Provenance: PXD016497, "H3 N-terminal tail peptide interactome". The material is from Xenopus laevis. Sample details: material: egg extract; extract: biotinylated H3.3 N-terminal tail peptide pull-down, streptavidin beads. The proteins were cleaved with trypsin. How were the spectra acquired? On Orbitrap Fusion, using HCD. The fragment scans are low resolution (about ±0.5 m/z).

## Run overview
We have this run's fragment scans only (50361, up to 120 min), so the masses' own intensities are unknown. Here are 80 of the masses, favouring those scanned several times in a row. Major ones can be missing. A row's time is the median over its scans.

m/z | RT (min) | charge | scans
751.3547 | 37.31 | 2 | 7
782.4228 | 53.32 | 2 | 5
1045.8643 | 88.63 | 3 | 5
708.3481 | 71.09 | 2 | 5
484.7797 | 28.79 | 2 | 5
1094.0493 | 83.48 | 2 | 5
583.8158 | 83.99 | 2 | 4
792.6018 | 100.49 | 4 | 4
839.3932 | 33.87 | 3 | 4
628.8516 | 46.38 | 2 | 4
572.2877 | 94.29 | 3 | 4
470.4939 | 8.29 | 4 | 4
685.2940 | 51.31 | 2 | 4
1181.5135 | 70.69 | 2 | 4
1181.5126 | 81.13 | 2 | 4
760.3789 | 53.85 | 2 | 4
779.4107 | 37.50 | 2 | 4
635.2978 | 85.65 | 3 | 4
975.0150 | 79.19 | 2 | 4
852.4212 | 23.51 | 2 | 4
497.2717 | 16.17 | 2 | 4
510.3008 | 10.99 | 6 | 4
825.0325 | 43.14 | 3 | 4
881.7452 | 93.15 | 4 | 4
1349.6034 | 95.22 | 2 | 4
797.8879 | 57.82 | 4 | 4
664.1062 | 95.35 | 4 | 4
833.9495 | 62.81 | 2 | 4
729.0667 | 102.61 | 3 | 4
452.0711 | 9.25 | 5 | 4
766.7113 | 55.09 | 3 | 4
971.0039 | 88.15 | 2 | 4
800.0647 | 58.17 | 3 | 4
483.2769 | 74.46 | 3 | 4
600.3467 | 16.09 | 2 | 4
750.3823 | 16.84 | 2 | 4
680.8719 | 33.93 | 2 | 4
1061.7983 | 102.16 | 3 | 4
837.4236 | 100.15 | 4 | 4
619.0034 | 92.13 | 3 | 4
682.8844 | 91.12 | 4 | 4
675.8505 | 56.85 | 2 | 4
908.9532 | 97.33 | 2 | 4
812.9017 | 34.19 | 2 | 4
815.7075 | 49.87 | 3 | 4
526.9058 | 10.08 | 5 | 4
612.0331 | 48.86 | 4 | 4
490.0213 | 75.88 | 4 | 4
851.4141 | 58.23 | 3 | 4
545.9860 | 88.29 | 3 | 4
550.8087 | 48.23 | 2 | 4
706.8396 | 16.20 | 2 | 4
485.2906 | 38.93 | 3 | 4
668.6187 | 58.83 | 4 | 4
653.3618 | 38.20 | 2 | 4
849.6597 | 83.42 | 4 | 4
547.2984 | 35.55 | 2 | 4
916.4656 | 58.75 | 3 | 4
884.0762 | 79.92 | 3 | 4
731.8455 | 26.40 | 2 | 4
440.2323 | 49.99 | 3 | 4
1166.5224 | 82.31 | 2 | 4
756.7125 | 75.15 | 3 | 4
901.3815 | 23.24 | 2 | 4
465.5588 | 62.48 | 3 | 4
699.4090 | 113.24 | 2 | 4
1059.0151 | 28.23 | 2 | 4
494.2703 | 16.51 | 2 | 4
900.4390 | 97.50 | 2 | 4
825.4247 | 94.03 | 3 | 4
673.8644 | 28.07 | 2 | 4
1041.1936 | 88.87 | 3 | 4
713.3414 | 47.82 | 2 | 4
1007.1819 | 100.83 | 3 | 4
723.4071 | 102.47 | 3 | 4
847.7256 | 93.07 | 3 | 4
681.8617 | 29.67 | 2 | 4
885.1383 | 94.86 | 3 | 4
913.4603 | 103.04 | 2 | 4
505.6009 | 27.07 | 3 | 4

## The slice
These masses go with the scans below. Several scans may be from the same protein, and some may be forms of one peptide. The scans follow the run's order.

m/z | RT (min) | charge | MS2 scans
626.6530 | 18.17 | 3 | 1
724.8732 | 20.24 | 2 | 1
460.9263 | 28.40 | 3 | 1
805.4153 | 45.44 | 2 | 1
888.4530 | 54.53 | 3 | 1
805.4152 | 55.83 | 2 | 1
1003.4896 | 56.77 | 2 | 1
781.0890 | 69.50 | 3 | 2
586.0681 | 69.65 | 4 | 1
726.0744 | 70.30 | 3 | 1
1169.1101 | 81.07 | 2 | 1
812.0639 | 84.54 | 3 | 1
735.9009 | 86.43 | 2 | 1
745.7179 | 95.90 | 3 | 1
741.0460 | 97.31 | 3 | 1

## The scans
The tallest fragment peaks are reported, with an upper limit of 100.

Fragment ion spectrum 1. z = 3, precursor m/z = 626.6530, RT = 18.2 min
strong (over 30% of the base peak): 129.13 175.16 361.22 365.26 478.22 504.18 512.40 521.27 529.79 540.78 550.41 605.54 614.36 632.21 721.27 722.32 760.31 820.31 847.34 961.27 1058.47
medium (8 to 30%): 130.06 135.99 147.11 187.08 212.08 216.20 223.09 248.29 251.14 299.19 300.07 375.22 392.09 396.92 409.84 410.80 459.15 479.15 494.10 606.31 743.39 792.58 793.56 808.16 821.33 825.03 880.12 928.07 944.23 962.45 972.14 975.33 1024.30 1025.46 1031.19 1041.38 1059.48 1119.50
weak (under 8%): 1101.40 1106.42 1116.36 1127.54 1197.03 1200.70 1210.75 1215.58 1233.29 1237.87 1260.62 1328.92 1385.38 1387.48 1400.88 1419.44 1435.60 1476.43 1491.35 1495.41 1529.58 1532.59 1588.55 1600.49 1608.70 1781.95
Shortlist:
1) VQHIQDVPNSQQETVR (high, 99%)
Labelled peaks: 721.27 is b6+; 632.21 is y5+; 820.31 is b7+; 1058.47 is y9+; 529.79 is y9++; 847.34 is y7+; 961.27 is y8+; 365.26 is b3+; 361.22 is b6++; 504.18 is y4+; 722.32 is b6+ isotope; 760.31 is y6+; 478.22 is b4+; 175.16 is y1+; 1059.48 is y9+ isotope; 821.33 is b7+ isotope; 459.15 is b8++; 375.22 is y3+; 962.45 is y8+ isotope; 1041.38 is y9-NH3+; 743.39 is b13-H2O++; 1101.40 is b10-NH3+

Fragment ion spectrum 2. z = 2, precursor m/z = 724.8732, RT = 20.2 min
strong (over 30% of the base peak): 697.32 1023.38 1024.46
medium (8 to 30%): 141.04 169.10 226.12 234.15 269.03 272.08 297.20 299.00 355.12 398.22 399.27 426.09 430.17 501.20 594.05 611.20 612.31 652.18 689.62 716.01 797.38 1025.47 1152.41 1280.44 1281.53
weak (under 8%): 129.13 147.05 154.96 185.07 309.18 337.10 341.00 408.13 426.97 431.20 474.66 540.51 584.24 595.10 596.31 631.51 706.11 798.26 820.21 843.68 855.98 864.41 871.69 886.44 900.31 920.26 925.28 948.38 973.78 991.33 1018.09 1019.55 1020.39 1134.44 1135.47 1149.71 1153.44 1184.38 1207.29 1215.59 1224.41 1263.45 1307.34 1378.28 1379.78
Shortlist:
1) APGAEPEPAQAPVSK (high, 99%)
Labelled peaks: 1023.38 is y10+; 612.31 is y12++ or y6-NH3+; 797.38 is y8+; 426.09 is b5+; 430.17 is y4+; 226.12 is b3+; 689.62 is y14++; 716.01 is precursor-H2O++; 297.20 is b4+; 234.15 is y2+; 652.18 is b7+; 169.10 is b2+; 1152.41 is y11+; 398.22 is a5+; 501.20 is y5+; 269.03 is a4+; 141.04 is a2+; 1280.44 is y13+; 611.20 is y6-H2O+; 1153.44 is y11+ isotope; 147.05 is y1+; 798.26 is y8+ isotope; 129.13 is y1-H2O+; 1135.47 is y11-NH3+; 948.38 is b10+; 1215.59 is b13+; 426.97 is b5+ isotope; 1019.55 is b11+; 431.20 is y4+ isotope; 408.13 is b5-H2O+; 1134.44 is y11-H2O+; 1263.45 is y13-NH3+; 991.33 is a11+; 820.21 is b9+; 1020.39 is b11+ isotope

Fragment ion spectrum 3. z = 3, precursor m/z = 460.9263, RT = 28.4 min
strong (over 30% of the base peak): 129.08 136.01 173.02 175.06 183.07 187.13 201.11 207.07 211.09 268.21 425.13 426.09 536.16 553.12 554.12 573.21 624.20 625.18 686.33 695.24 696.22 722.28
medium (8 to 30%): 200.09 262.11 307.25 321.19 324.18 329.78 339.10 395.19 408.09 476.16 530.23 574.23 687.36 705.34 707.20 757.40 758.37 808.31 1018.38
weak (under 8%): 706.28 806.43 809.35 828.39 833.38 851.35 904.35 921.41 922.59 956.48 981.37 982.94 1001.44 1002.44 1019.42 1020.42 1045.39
Shortlist:
1) AYKPLIAAQYSR (high, 99%)
Labelled peaks: 425.13 is y3+; 624.20 is y5+; 553.12 is y4+; 695.24 is y6+; 573.21 is b5+; 136.01 is imm. Y; 175.06 is y1+; 625.18 is y5+ isotope; 696.22 is y6+ isotope; 536.16 is y4-NH3+; 207.07 is a2+; 554.12 is y4+ isotope; 686.33 is b6+; 426.09 is y3+ isotope; 262.11 is y2+; 574.23 is b5+ isotope; 339.10 is y6-H2O++; 408.09 is y3-NH3+; 757.40 is b7+; 1018.38 is y9+; 808.31 is y7+; 758.37 is b7+ isotope; 1019.42 is y9+ isotope; 809.35 is y7+ isotope; 828.39 is b8+; 1001.44 is y9-NH3+; 921.41 is y8+; 922.59 is y8+ isotope; 1002.44 is y9-NH3+ isotope; 956.48 is b9+

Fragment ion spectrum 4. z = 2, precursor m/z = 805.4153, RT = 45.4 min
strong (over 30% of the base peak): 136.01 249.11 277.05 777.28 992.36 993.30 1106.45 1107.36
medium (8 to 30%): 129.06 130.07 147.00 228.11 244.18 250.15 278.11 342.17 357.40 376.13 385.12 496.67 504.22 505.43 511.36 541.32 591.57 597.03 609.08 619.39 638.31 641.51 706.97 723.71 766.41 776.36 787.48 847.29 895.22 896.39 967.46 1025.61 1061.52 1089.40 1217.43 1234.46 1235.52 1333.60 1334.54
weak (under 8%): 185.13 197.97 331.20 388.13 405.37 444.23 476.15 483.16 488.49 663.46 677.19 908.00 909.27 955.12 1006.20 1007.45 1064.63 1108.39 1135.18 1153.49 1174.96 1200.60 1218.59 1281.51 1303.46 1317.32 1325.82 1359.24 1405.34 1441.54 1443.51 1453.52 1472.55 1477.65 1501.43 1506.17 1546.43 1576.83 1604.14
Shortlist:
1) YIVQNPEQQSYLK (high, 99%)
Labelled peaks: 992.36 is y8+; 249.11 is a2+; 277.05 is b2+; 1106.45 is y9+; 993.30 is y8+ isotope; 1107.36 is y9+ isotope; 1234.46 is y10+; 1333.60 is y11+; 129.06 is y1-H2O+; 1235.52 is y10+ isotope; 638.31 is y5+; 147.00 is y1+; 1217.43 is y10-NH3+; 1334.54 is y11+ isotope; 895.22 is y7+; 723.71 is y12++; 766.41 is y6+; 496.67 is y8++; 504.22 is b4+; 896.39 is y7+ isotope; 1089.40 is y9-NH3+; 376.13 is b3+; 1218.59 is y10-NH3+ isotope; 476.15 is a4+

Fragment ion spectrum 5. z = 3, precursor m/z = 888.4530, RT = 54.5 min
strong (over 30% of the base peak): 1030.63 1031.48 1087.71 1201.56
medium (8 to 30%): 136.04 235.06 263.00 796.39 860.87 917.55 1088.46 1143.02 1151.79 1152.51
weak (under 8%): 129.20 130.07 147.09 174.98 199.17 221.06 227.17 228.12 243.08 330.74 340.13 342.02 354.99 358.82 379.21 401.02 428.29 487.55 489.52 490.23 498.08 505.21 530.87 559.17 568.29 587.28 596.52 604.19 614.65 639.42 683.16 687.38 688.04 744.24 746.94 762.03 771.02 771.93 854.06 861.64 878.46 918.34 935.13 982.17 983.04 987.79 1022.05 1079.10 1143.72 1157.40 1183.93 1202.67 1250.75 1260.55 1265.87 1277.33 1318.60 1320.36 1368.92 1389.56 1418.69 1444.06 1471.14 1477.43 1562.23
Shortlist:
1) YVVQNPELEVQSPYTQQETVRR (high, 99%)
Labelled peaks: 1030.63 is y17++; 1087.71 is y18++; 1201.56 is y20++; 263.00 is b2+; 235.06 is a2+; 1151.79 is y19++; 796.39 is y13++; 860.87 is y14++; 917.55 is y15++; 1143.02 is y19-NH3++ or y19-H2O++; 136.04 is imm. Y; 746.94 is y12++; 982.17 is y16++; 639.42 is y10++; 174.98 is y1+; 587.28 is b5-NH3+; 604.19 is b5+; 330.74 is y5++; 490.23 is b4+

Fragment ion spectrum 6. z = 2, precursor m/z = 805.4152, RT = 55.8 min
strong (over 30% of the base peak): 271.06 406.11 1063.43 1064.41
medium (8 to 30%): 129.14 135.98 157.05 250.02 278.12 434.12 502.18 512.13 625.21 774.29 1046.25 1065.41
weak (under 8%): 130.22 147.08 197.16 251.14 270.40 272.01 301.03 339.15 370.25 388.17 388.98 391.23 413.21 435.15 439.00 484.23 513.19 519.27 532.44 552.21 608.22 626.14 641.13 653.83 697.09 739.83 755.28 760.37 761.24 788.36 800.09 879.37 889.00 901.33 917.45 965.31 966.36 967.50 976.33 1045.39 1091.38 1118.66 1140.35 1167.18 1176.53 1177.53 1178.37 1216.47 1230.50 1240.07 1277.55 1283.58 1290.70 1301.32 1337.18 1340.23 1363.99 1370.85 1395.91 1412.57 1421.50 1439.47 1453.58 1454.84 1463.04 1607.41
Shortlist:
1) GVNYIPSNNVIYEK (high, 99%)
Labelled peaks: 1063.43 is y9+; 1064.41 is y9+ isotope; 271.06 is b3+; 406.11 is a4+; 434.12 is b4+; 129.14 is a2+ or y1-H2O+; 157.05 is b2+; 135.98 is imm. Y; 1176.53 is y10+; 552.21 is y4+; 519.27 is a5+; 532.44 is y9++; 147.08 is y1+; 439.00 is y3+; 879.37 is y7+; 966.36 is y8+; 435.15 is b4+ isotope; 1045.39 is y9-H2O+; 967.50 is y8+ isotope

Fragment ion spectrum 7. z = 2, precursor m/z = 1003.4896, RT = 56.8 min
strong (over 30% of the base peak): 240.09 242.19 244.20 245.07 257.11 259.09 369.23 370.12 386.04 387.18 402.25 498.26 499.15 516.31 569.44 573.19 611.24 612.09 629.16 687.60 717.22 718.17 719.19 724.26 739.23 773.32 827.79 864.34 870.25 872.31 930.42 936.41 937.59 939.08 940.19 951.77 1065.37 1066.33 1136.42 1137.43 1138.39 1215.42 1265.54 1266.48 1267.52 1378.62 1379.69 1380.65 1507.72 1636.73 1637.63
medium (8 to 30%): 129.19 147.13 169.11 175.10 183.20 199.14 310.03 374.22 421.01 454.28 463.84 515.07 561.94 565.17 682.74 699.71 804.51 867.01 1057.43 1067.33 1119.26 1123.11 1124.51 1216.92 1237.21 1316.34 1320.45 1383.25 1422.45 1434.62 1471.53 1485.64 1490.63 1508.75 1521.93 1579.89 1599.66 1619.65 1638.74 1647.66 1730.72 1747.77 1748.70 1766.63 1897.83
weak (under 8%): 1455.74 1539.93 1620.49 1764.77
Shortlist:
1) IQQEELEAEYSLGNSAPK (high, 99%)
Labelled peaks: 1136.42 is y11+; 1265.54 is y12+; 1266.48 is y12+ isotope; 936.41 is y9+; 242.19 is b2+; 773.32 is y8+; 244.20 is y2+; 370.12 is b3+; 1065.37 is y10+; 1378.62 is y13+; 870.25 is b7+; 1137.43 is y11+ isotope; 573.19 is y6+; 499.15 is b4+; 724.26 is b6-NH3+; 1636.73 is y15+; 1215.42 is b10-H2O+; 1507.72 is y14+; 1637.63 is y15+ isotope; 516.31 is y5+; 1066.33 is y10+ isotope; 402.25 is y4+; 1379.69 is y13+ isotope; 1508.75 is y14+ isotope; 147.13 is y1+; 1619.65 is y15-NH3+; 1320.45 is b11+; 1747.77 is y16-NH3+; 1748.70 is y16-NH3+ isotope; 1490.63 is b13+; 1764.77 is y16+; 1620.49 is y15-NH3+ isotope

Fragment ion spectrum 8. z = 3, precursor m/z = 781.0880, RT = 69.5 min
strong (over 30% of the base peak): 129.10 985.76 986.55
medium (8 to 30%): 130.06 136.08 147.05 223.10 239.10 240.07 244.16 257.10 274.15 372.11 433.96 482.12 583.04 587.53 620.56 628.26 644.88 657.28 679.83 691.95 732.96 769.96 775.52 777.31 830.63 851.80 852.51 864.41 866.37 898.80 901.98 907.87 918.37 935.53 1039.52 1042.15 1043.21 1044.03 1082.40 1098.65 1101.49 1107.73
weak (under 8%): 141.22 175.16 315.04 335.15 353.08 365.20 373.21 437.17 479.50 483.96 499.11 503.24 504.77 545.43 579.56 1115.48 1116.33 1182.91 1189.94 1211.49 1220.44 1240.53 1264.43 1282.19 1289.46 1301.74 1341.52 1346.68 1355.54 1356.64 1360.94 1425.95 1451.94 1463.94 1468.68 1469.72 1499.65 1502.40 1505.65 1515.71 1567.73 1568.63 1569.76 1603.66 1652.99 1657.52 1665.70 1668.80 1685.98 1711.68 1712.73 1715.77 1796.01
Shortlist:
1) KQDPASFVLDTPREVINGNIK (high, 99%)
Labelled peaks: 985.76 is y18++; 129.10 is y1-H2O+ or b2++; 1043.21 is y19++; 372.11 is b3+; 901.98 is y16++; 147.05 is y1+; 898.80 is b16++; 257.10 is b2+; 240.07 is b2-NH3+; 239.10 is b2-H2O+; 1101.49 is b10+; 437.17 is b8++; 373.21 is b3+ isotope; 545.43 is y5+; 1240.53 is y11+; 1355.54 is y12+; 1356.64 is y12+ isotope; 1469.72 is y13+ isotope; 1468.68 is y13+

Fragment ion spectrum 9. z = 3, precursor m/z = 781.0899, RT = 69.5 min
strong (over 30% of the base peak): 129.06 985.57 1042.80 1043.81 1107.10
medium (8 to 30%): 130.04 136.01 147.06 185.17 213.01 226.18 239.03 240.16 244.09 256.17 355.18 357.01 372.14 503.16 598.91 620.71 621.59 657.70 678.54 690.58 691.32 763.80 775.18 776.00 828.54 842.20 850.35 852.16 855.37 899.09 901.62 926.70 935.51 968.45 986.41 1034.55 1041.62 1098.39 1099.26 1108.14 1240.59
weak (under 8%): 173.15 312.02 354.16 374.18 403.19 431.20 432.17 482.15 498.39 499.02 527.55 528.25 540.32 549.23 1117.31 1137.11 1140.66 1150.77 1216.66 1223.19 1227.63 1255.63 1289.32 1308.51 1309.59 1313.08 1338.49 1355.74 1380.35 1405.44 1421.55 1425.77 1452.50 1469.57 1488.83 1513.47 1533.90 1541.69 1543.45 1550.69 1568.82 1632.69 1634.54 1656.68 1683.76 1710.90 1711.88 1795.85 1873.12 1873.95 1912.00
The same precursor as scan 8 and at about the same time. The peaks in common include that scan's b3+, b16++, y1+, y11+, y12+, y16++ and y18++.
Shortlist:
1) KQDPASFVLDTPREVINGNIK (high, 99%)
Labelled peaks: 985.57 is y18++; 129.06 is b2++ or y1-H2O+; 1042.80 is y9+ or y19++; 1107.10 is y20++; 372.14 is b3+; 775.18 is precursor-H2O+++; 1041.62 is b19++; 240.16 is b2-NH3+; 1098.39 is b20++ or y20-H2O++; 901.62 is y16++; 899.09 is b16++; 147.06 is y1+; 620.71 is y11++; 239.03 is b2-H2O+; 842.20 is b15++; 968.45 is b9-H2O+; 855.37 is b8-H2O+; 1240.59 is y11+; 657.70 is y18+++; 355.18 is b3-NH3+; 678.54 is y12++; 354.16 is b3-H2O+; 374.18 is y3+; 431.20 is y4+; 540.32 is b5+; 528.25 is y5-NH3+; 1355.74 is y12+; 1873.95 is y17+ isotope; 1873.12 is y17+; 1683.76 is b15+

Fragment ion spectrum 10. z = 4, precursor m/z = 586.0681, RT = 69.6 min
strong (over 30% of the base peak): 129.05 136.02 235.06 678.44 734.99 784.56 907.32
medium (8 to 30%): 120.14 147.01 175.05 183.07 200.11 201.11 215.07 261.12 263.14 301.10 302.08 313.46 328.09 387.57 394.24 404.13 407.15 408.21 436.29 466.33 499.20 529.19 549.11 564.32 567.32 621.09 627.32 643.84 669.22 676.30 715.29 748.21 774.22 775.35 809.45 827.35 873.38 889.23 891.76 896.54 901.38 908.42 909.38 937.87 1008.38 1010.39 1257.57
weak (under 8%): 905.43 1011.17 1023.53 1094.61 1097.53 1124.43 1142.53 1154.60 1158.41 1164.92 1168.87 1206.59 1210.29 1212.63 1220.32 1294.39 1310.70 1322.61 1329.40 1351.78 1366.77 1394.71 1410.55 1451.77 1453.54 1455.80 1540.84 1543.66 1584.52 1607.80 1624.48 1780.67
The same neutral mass as scan 9, in a different charge state and at about the same time. Recurring here: that scan's y1+, y11++, y12++ and y16++.
Shortlist:
1) KQDPASFVLDTPREVINGNIK (high, 99%)
Labelled peaks: 734.99 is y13++; 235.06 is b4++; 129.05 is y1-H2O+ or b2++; 784.56 is y14++; 678.44 is y12++; 120.14 is imm. F; 774.22 is b7+; 147.01 is y1+; 627.32 is b6+; 621.09 is y11++; 529.19 is b14+++; 873.38 is b8+; 901.38 is y16++; 387.57 is b7++; 1455.80 is b13+

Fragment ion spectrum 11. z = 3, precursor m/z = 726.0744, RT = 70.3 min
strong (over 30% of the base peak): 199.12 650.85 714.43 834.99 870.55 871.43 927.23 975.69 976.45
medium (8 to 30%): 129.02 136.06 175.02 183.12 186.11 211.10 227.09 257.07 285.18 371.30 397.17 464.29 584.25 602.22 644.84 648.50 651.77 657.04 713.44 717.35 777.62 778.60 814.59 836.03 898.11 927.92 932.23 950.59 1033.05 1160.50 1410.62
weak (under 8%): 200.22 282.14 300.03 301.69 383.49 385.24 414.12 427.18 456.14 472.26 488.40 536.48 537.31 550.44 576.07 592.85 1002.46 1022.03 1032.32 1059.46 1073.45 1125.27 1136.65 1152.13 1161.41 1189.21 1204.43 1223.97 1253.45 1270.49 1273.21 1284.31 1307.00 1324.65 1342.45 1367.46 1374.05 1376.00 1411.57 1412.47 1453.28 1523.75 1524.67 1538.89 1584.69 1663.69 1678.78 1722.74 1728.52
Shortlist:
1) LLPLADQIQQEGEIRPTVR (high, 99%)
Labelled peaks: 650.85 is y17+++; 870.55 is y7+ or y15++; 975.69 is y17++; 834.99 is y14++; 927.23 is y16++ or y8+; 199.12 is a2+; 777.62 is y13++; 713.44 is y12++; 657.04 is y11++; 257.07 is y2-NH3+; 464.29 is y8++; 175.02 is y1+; 371.30 is y6++; 644.84 is b12-H2O++ or y17-H2O+++; 227.09 is b2+; 584.25 is y10-NH3++ or y10-H2O++; 592.85 is y10++; 1032.32 is y18++; 472.26 is y4+

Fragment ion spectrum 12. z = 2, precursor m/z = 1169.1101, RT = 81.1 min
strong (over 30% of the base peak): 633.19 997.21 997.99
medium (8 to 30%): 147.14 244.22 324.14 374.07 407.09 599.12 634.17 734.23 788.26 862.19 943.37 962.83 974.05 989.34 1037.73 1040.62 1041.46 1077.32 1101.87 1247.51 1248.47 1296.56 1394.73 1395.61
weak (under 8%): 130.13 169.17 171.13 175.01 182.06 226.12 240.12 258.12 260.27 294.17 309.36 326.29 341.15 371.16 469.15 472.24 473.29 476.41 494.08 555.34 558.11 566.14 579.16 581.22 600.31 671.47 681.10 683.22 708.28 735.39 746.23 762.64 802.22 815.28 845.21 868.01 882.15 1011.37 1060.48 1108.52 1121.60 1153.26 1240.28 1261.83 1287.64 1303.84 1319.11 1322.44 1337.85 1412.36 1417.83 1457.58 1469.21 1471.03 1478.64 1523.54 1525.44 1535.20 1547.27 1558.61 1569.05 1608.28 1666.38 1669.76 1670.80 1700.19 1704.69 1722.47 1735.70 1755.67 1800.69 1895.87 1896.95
Shortlist:
1) VASSPPEFQFGLTNKTPEFLK (high, 99%)
Labelled peaks: 997.21 is y17++; 633.19 is y5+; 1394.73 is y12+; 1247.51 is y11+; 1248.47 is y11+ isotope; 943.37 is b9+; 634.17 is y5+ isotope; 407.09 is y3+; 147.14 is y1+; 862.19 is y7+; 1077.32 is y9+; 1395.61 is y12+ isotope; 1040.62 is y18++; 734.23 is y6+; 171.13 is b2+; 815.28 is b8+; 1060.48 is y9-NH3+; 1896.95 is y16+ isotope; 258.12 is b3+; 240.12 is b3-H2O+; 1457.58 is b14-H2O+; 1895.87 is y16+; 1704.69 is b16+; 1669.76 is y14+

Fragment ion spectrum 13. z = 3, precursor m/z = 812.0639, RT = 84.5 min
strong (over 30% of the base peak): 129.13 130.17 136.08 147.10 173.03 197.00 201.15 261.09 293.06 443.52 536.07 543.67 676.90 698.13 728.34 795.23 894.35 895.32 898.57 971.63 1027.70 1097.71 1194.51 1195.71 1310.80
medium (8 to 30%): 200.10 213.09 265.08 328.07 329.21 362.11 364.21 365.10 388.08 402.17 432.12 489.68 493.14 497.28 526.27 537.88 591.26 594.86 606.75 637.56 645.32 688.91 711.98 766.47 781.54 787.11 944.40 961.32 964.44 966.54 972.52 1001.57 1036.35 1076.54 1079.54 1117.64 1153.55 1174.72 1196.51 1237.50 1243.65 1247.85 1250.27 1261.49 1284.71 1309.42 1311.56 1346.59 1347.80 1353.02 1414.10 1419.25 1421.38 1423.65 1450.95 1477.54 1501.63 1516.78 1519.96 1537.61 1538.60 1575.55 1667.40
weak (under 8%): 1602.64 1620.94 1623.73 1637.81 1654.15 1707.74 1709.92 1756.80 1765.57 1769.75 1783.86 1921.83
Shortlist:
1) SIYEFSAVDIDGNEVSLEKYR (high, 99%)
Labelled peaks: 173.03 is a2+; 136.08 is imm. Y; 1194.51 is y10+; 201.15 is b2+; 795.23 is y6+; 971.63 is y17++; 894.35 is y7+; 1309.42 is y11+; 711.98 is y12++; 1036.35 is y18++; 1537.61 is y13+; 1117.64 is y19++; 364.21 is b3+ or b6++; 493.14 is b4+; 1538.60 is y13+ isotope; 1707.74 is y15+

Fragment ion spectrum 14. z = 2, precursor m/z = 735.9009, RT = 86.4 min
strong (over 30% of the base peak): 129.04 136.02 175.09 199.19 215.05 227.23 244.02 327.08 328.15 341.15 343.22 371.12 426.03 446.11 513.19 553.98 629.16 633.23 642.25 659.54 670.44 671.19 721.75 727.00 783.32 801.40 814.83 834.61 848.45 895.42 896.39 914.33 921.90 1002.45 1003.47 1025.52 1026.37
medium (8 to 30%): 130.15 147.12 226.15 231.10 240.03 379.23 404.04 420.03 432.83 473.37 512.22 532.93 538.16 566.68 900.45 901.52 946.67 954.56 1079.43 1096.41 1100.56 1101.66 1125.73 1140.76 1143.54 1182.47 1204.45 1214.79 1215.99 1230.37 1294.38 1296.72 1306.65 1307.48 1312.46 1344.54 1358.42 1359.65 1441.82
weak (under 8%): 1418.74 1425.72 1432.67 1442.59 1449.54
Shortlist:
1) (+42.01)-GDREAVLLEALSR (high, 99%)
Labelled peaks: 629.16 is y11++; 727.00 is precursor-H2O++; 896.39 is b8+; 1025.52 is b9+; 446.11 is y4+; 513.19 is b9++; 175.09 is y1+; 343.22 is a3+; 371.12 is b3+; 783.32 is b7+; 801.40 is y7+; 215.05 is b2+; 1026.37 is b9+ isotope; 1100.56 is y10+; 954.56 is y9-NH3+; 1096.41 is b10+; 900.45 is y8+; 1101.66 is y10+ isotope; 1079.43 is b10-NH3+; 1296.72 is b12+

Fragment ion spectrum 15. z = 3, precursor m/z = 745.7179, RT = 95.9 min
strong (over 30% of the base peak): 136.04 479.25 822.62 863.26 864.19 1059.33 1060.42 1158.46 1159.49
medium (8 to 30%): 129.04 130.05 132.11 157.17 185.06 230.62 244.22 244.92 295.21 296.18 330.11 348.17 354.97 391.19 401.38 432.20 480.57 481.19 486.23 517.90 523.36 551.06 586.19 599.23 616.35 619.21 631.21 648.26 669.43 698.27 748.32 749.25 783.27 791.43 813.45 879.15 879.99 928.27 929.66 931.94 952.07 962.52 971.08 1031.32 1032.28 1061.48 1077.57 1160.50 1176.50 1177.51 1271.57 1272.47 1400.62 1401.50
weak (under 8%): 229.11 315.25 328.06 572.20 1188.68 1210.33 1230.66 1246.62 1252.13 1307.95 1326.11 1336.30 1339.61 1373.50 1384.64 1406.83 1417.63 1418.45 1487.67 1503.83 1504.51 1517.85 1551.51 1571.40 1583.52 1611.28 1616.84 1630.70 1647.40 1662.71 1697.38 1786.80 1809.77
Shortlist:
1) RFSPMEDPVVIEKDLPSYL (high, 99%)
Labelled peaks: 136.04 is imm. Y; 863.26 is b7+; 822.62 is b14++; 864.19 is b7+ isotope; 1060.42 is y9-NH3+; 1158.46 is b10+; 479.25 is y4+; 1059.33 is b9+; 480.57 is b8++; 295.21 is y2+; 129.04 is a1+; 748.32 is b6+; 619.21 is b5+; 879.15 is b15++; 432.20 is b7++; 813.45 is b14-H2O++; 132.11 is y1+; 1271.57 is b11+; 1077.57 is y9+; 1061.48 is y9-NH3+ isotope; 1272.47 is b11+ isotope; 1176.50 is y10+; 971.08 is b17++; 391.19 is b3+; 1400.62 is b12+; 1401.50 is b12+ isotope; 244.92 is b4++; 1487.67 is y13+; 1616.84 is y14+

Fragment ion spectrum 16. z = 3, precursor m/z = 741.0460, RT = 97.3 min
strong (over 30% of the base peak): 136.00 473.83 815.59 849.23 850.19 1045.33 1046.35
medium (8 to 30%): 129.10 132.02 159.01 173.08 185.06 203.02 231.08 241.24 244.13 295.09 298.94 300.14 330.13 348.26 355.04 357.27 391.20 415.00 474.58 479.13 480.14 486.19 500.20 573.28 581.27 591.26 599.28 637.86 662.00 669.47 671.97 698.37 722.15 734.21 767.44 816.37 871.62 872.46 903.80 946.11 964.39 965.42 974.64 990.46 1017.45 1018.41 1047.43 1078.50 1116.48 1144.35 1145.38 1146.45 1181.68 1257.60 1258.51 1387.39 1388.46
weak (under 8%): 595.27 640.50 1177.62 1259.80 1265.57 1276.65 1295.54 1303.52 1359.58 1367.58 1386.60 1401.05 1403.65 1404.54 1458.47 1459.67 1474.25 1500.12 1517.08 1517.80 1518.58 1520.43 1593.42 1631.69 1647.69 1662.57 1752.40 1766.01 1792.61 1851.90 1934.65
Shortlist:
1) RFSPMDDPVVIEKDLPSYL (high, 99%)
Labelled peaks: 136.00 is imm. Y; 849.23 is b7+; 815.59 is b14++; 473.83 is b8++; 850.19 is b7+ isotope; 1045.33 is b9+ or b18++; 129.10 is a1+; 295.09 is y2+; 479.13 is y4+; 964.39 is y8+; 1144.35 is b10+; 1145.38 is b10+ isotope; 734.21 is b6+; 132.02 is y1+; 1257.60 is b11+ or y11-H2O+; 391.20 is b3+; 1386.60 is b12+

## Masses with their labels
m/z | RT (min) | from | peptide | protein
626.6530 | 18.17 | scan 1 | VQHIQDVPNSQQETVR | pof1b.L
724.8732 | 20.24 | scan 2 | APGAEPEPAQAPVSK | eif3g-b (or a close relative)
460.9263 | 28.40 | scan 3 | AYKPLIAAQYSR | eef1g-b
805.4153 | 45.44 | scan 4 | YIVQNPEQQSYLK | pof1b.L
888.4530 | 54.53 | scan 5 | YVVQNPELEVQSPYTQQETVRR | pof1b.L
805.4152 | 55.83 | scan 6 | GVNYIPSNNVIYEK | pof1b.L
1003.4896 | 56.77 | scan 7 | IQQEELEAEYSLGNSAPK | Bystin (A0A974HVV3)
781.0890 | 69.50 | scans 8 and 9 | KQDPASFVLDTPREVINGNIK | eif3g-b
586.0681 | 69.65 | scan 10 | KQDPASFVLDTPREVINGNIK | eif3g-b
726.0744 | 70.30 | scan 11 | LLPLADQIQQEGEIRPTVR | Bystin (A0A974HVV3)
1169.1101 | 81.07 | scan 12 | VASSPPEFQFGLTNKTPEFLK | eef1g-b
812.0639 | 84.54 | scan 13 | SIYEFSAVDIDGNEVSLEKYR | gpx4.S
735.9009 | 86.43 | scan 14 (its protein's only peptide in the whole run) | (+42.01)-GDREAVLLEALSR | ncapd3.L (rests on one peptide)
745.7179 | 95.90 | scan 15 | RFSPMEDPVVIEKDLPSYL | a variant or close relative of gpx4.S
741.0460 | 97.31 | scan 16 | RFSPMDDPVVIEKDLPSYL | gpx4.S

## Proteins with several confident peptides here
- Scans 1, 4, 5 and 6: 4 peptides of Protein POF1B isoform X1 (pof1b.L, A0A8J1LI08). These scans cover residues 146-161, 205-226 and 291-317 of its 725 residues.
- Scans 2, 8, 9 and 10: 2 peptides of Eukaryotic translation initiation factor 3 subunit G-B (eif3g-b, Q641B2). These scans cover residues 32-52 and 183-197 of its 308 residues. 1 of the peptides could also come from a close relative.
- Scans 3 and 12: 2 peptides of Elongation factor 1-gamma-B (eef1g-b, Q91375). These scans cover residues 15-26 and 31-51 of its 437 residues.
- Scans 7 and 11: 2 peptides of Bystin (XELAEV_18014885mg, A0A974HVV3). These scans cover residues 14-32 and 63-80 of its 433 residues.
- Scans 13, 15 and 16: 3 peptides of Glutathione peroxidase (gpx4.S, A0A8J0QEN5) or of its close relatives.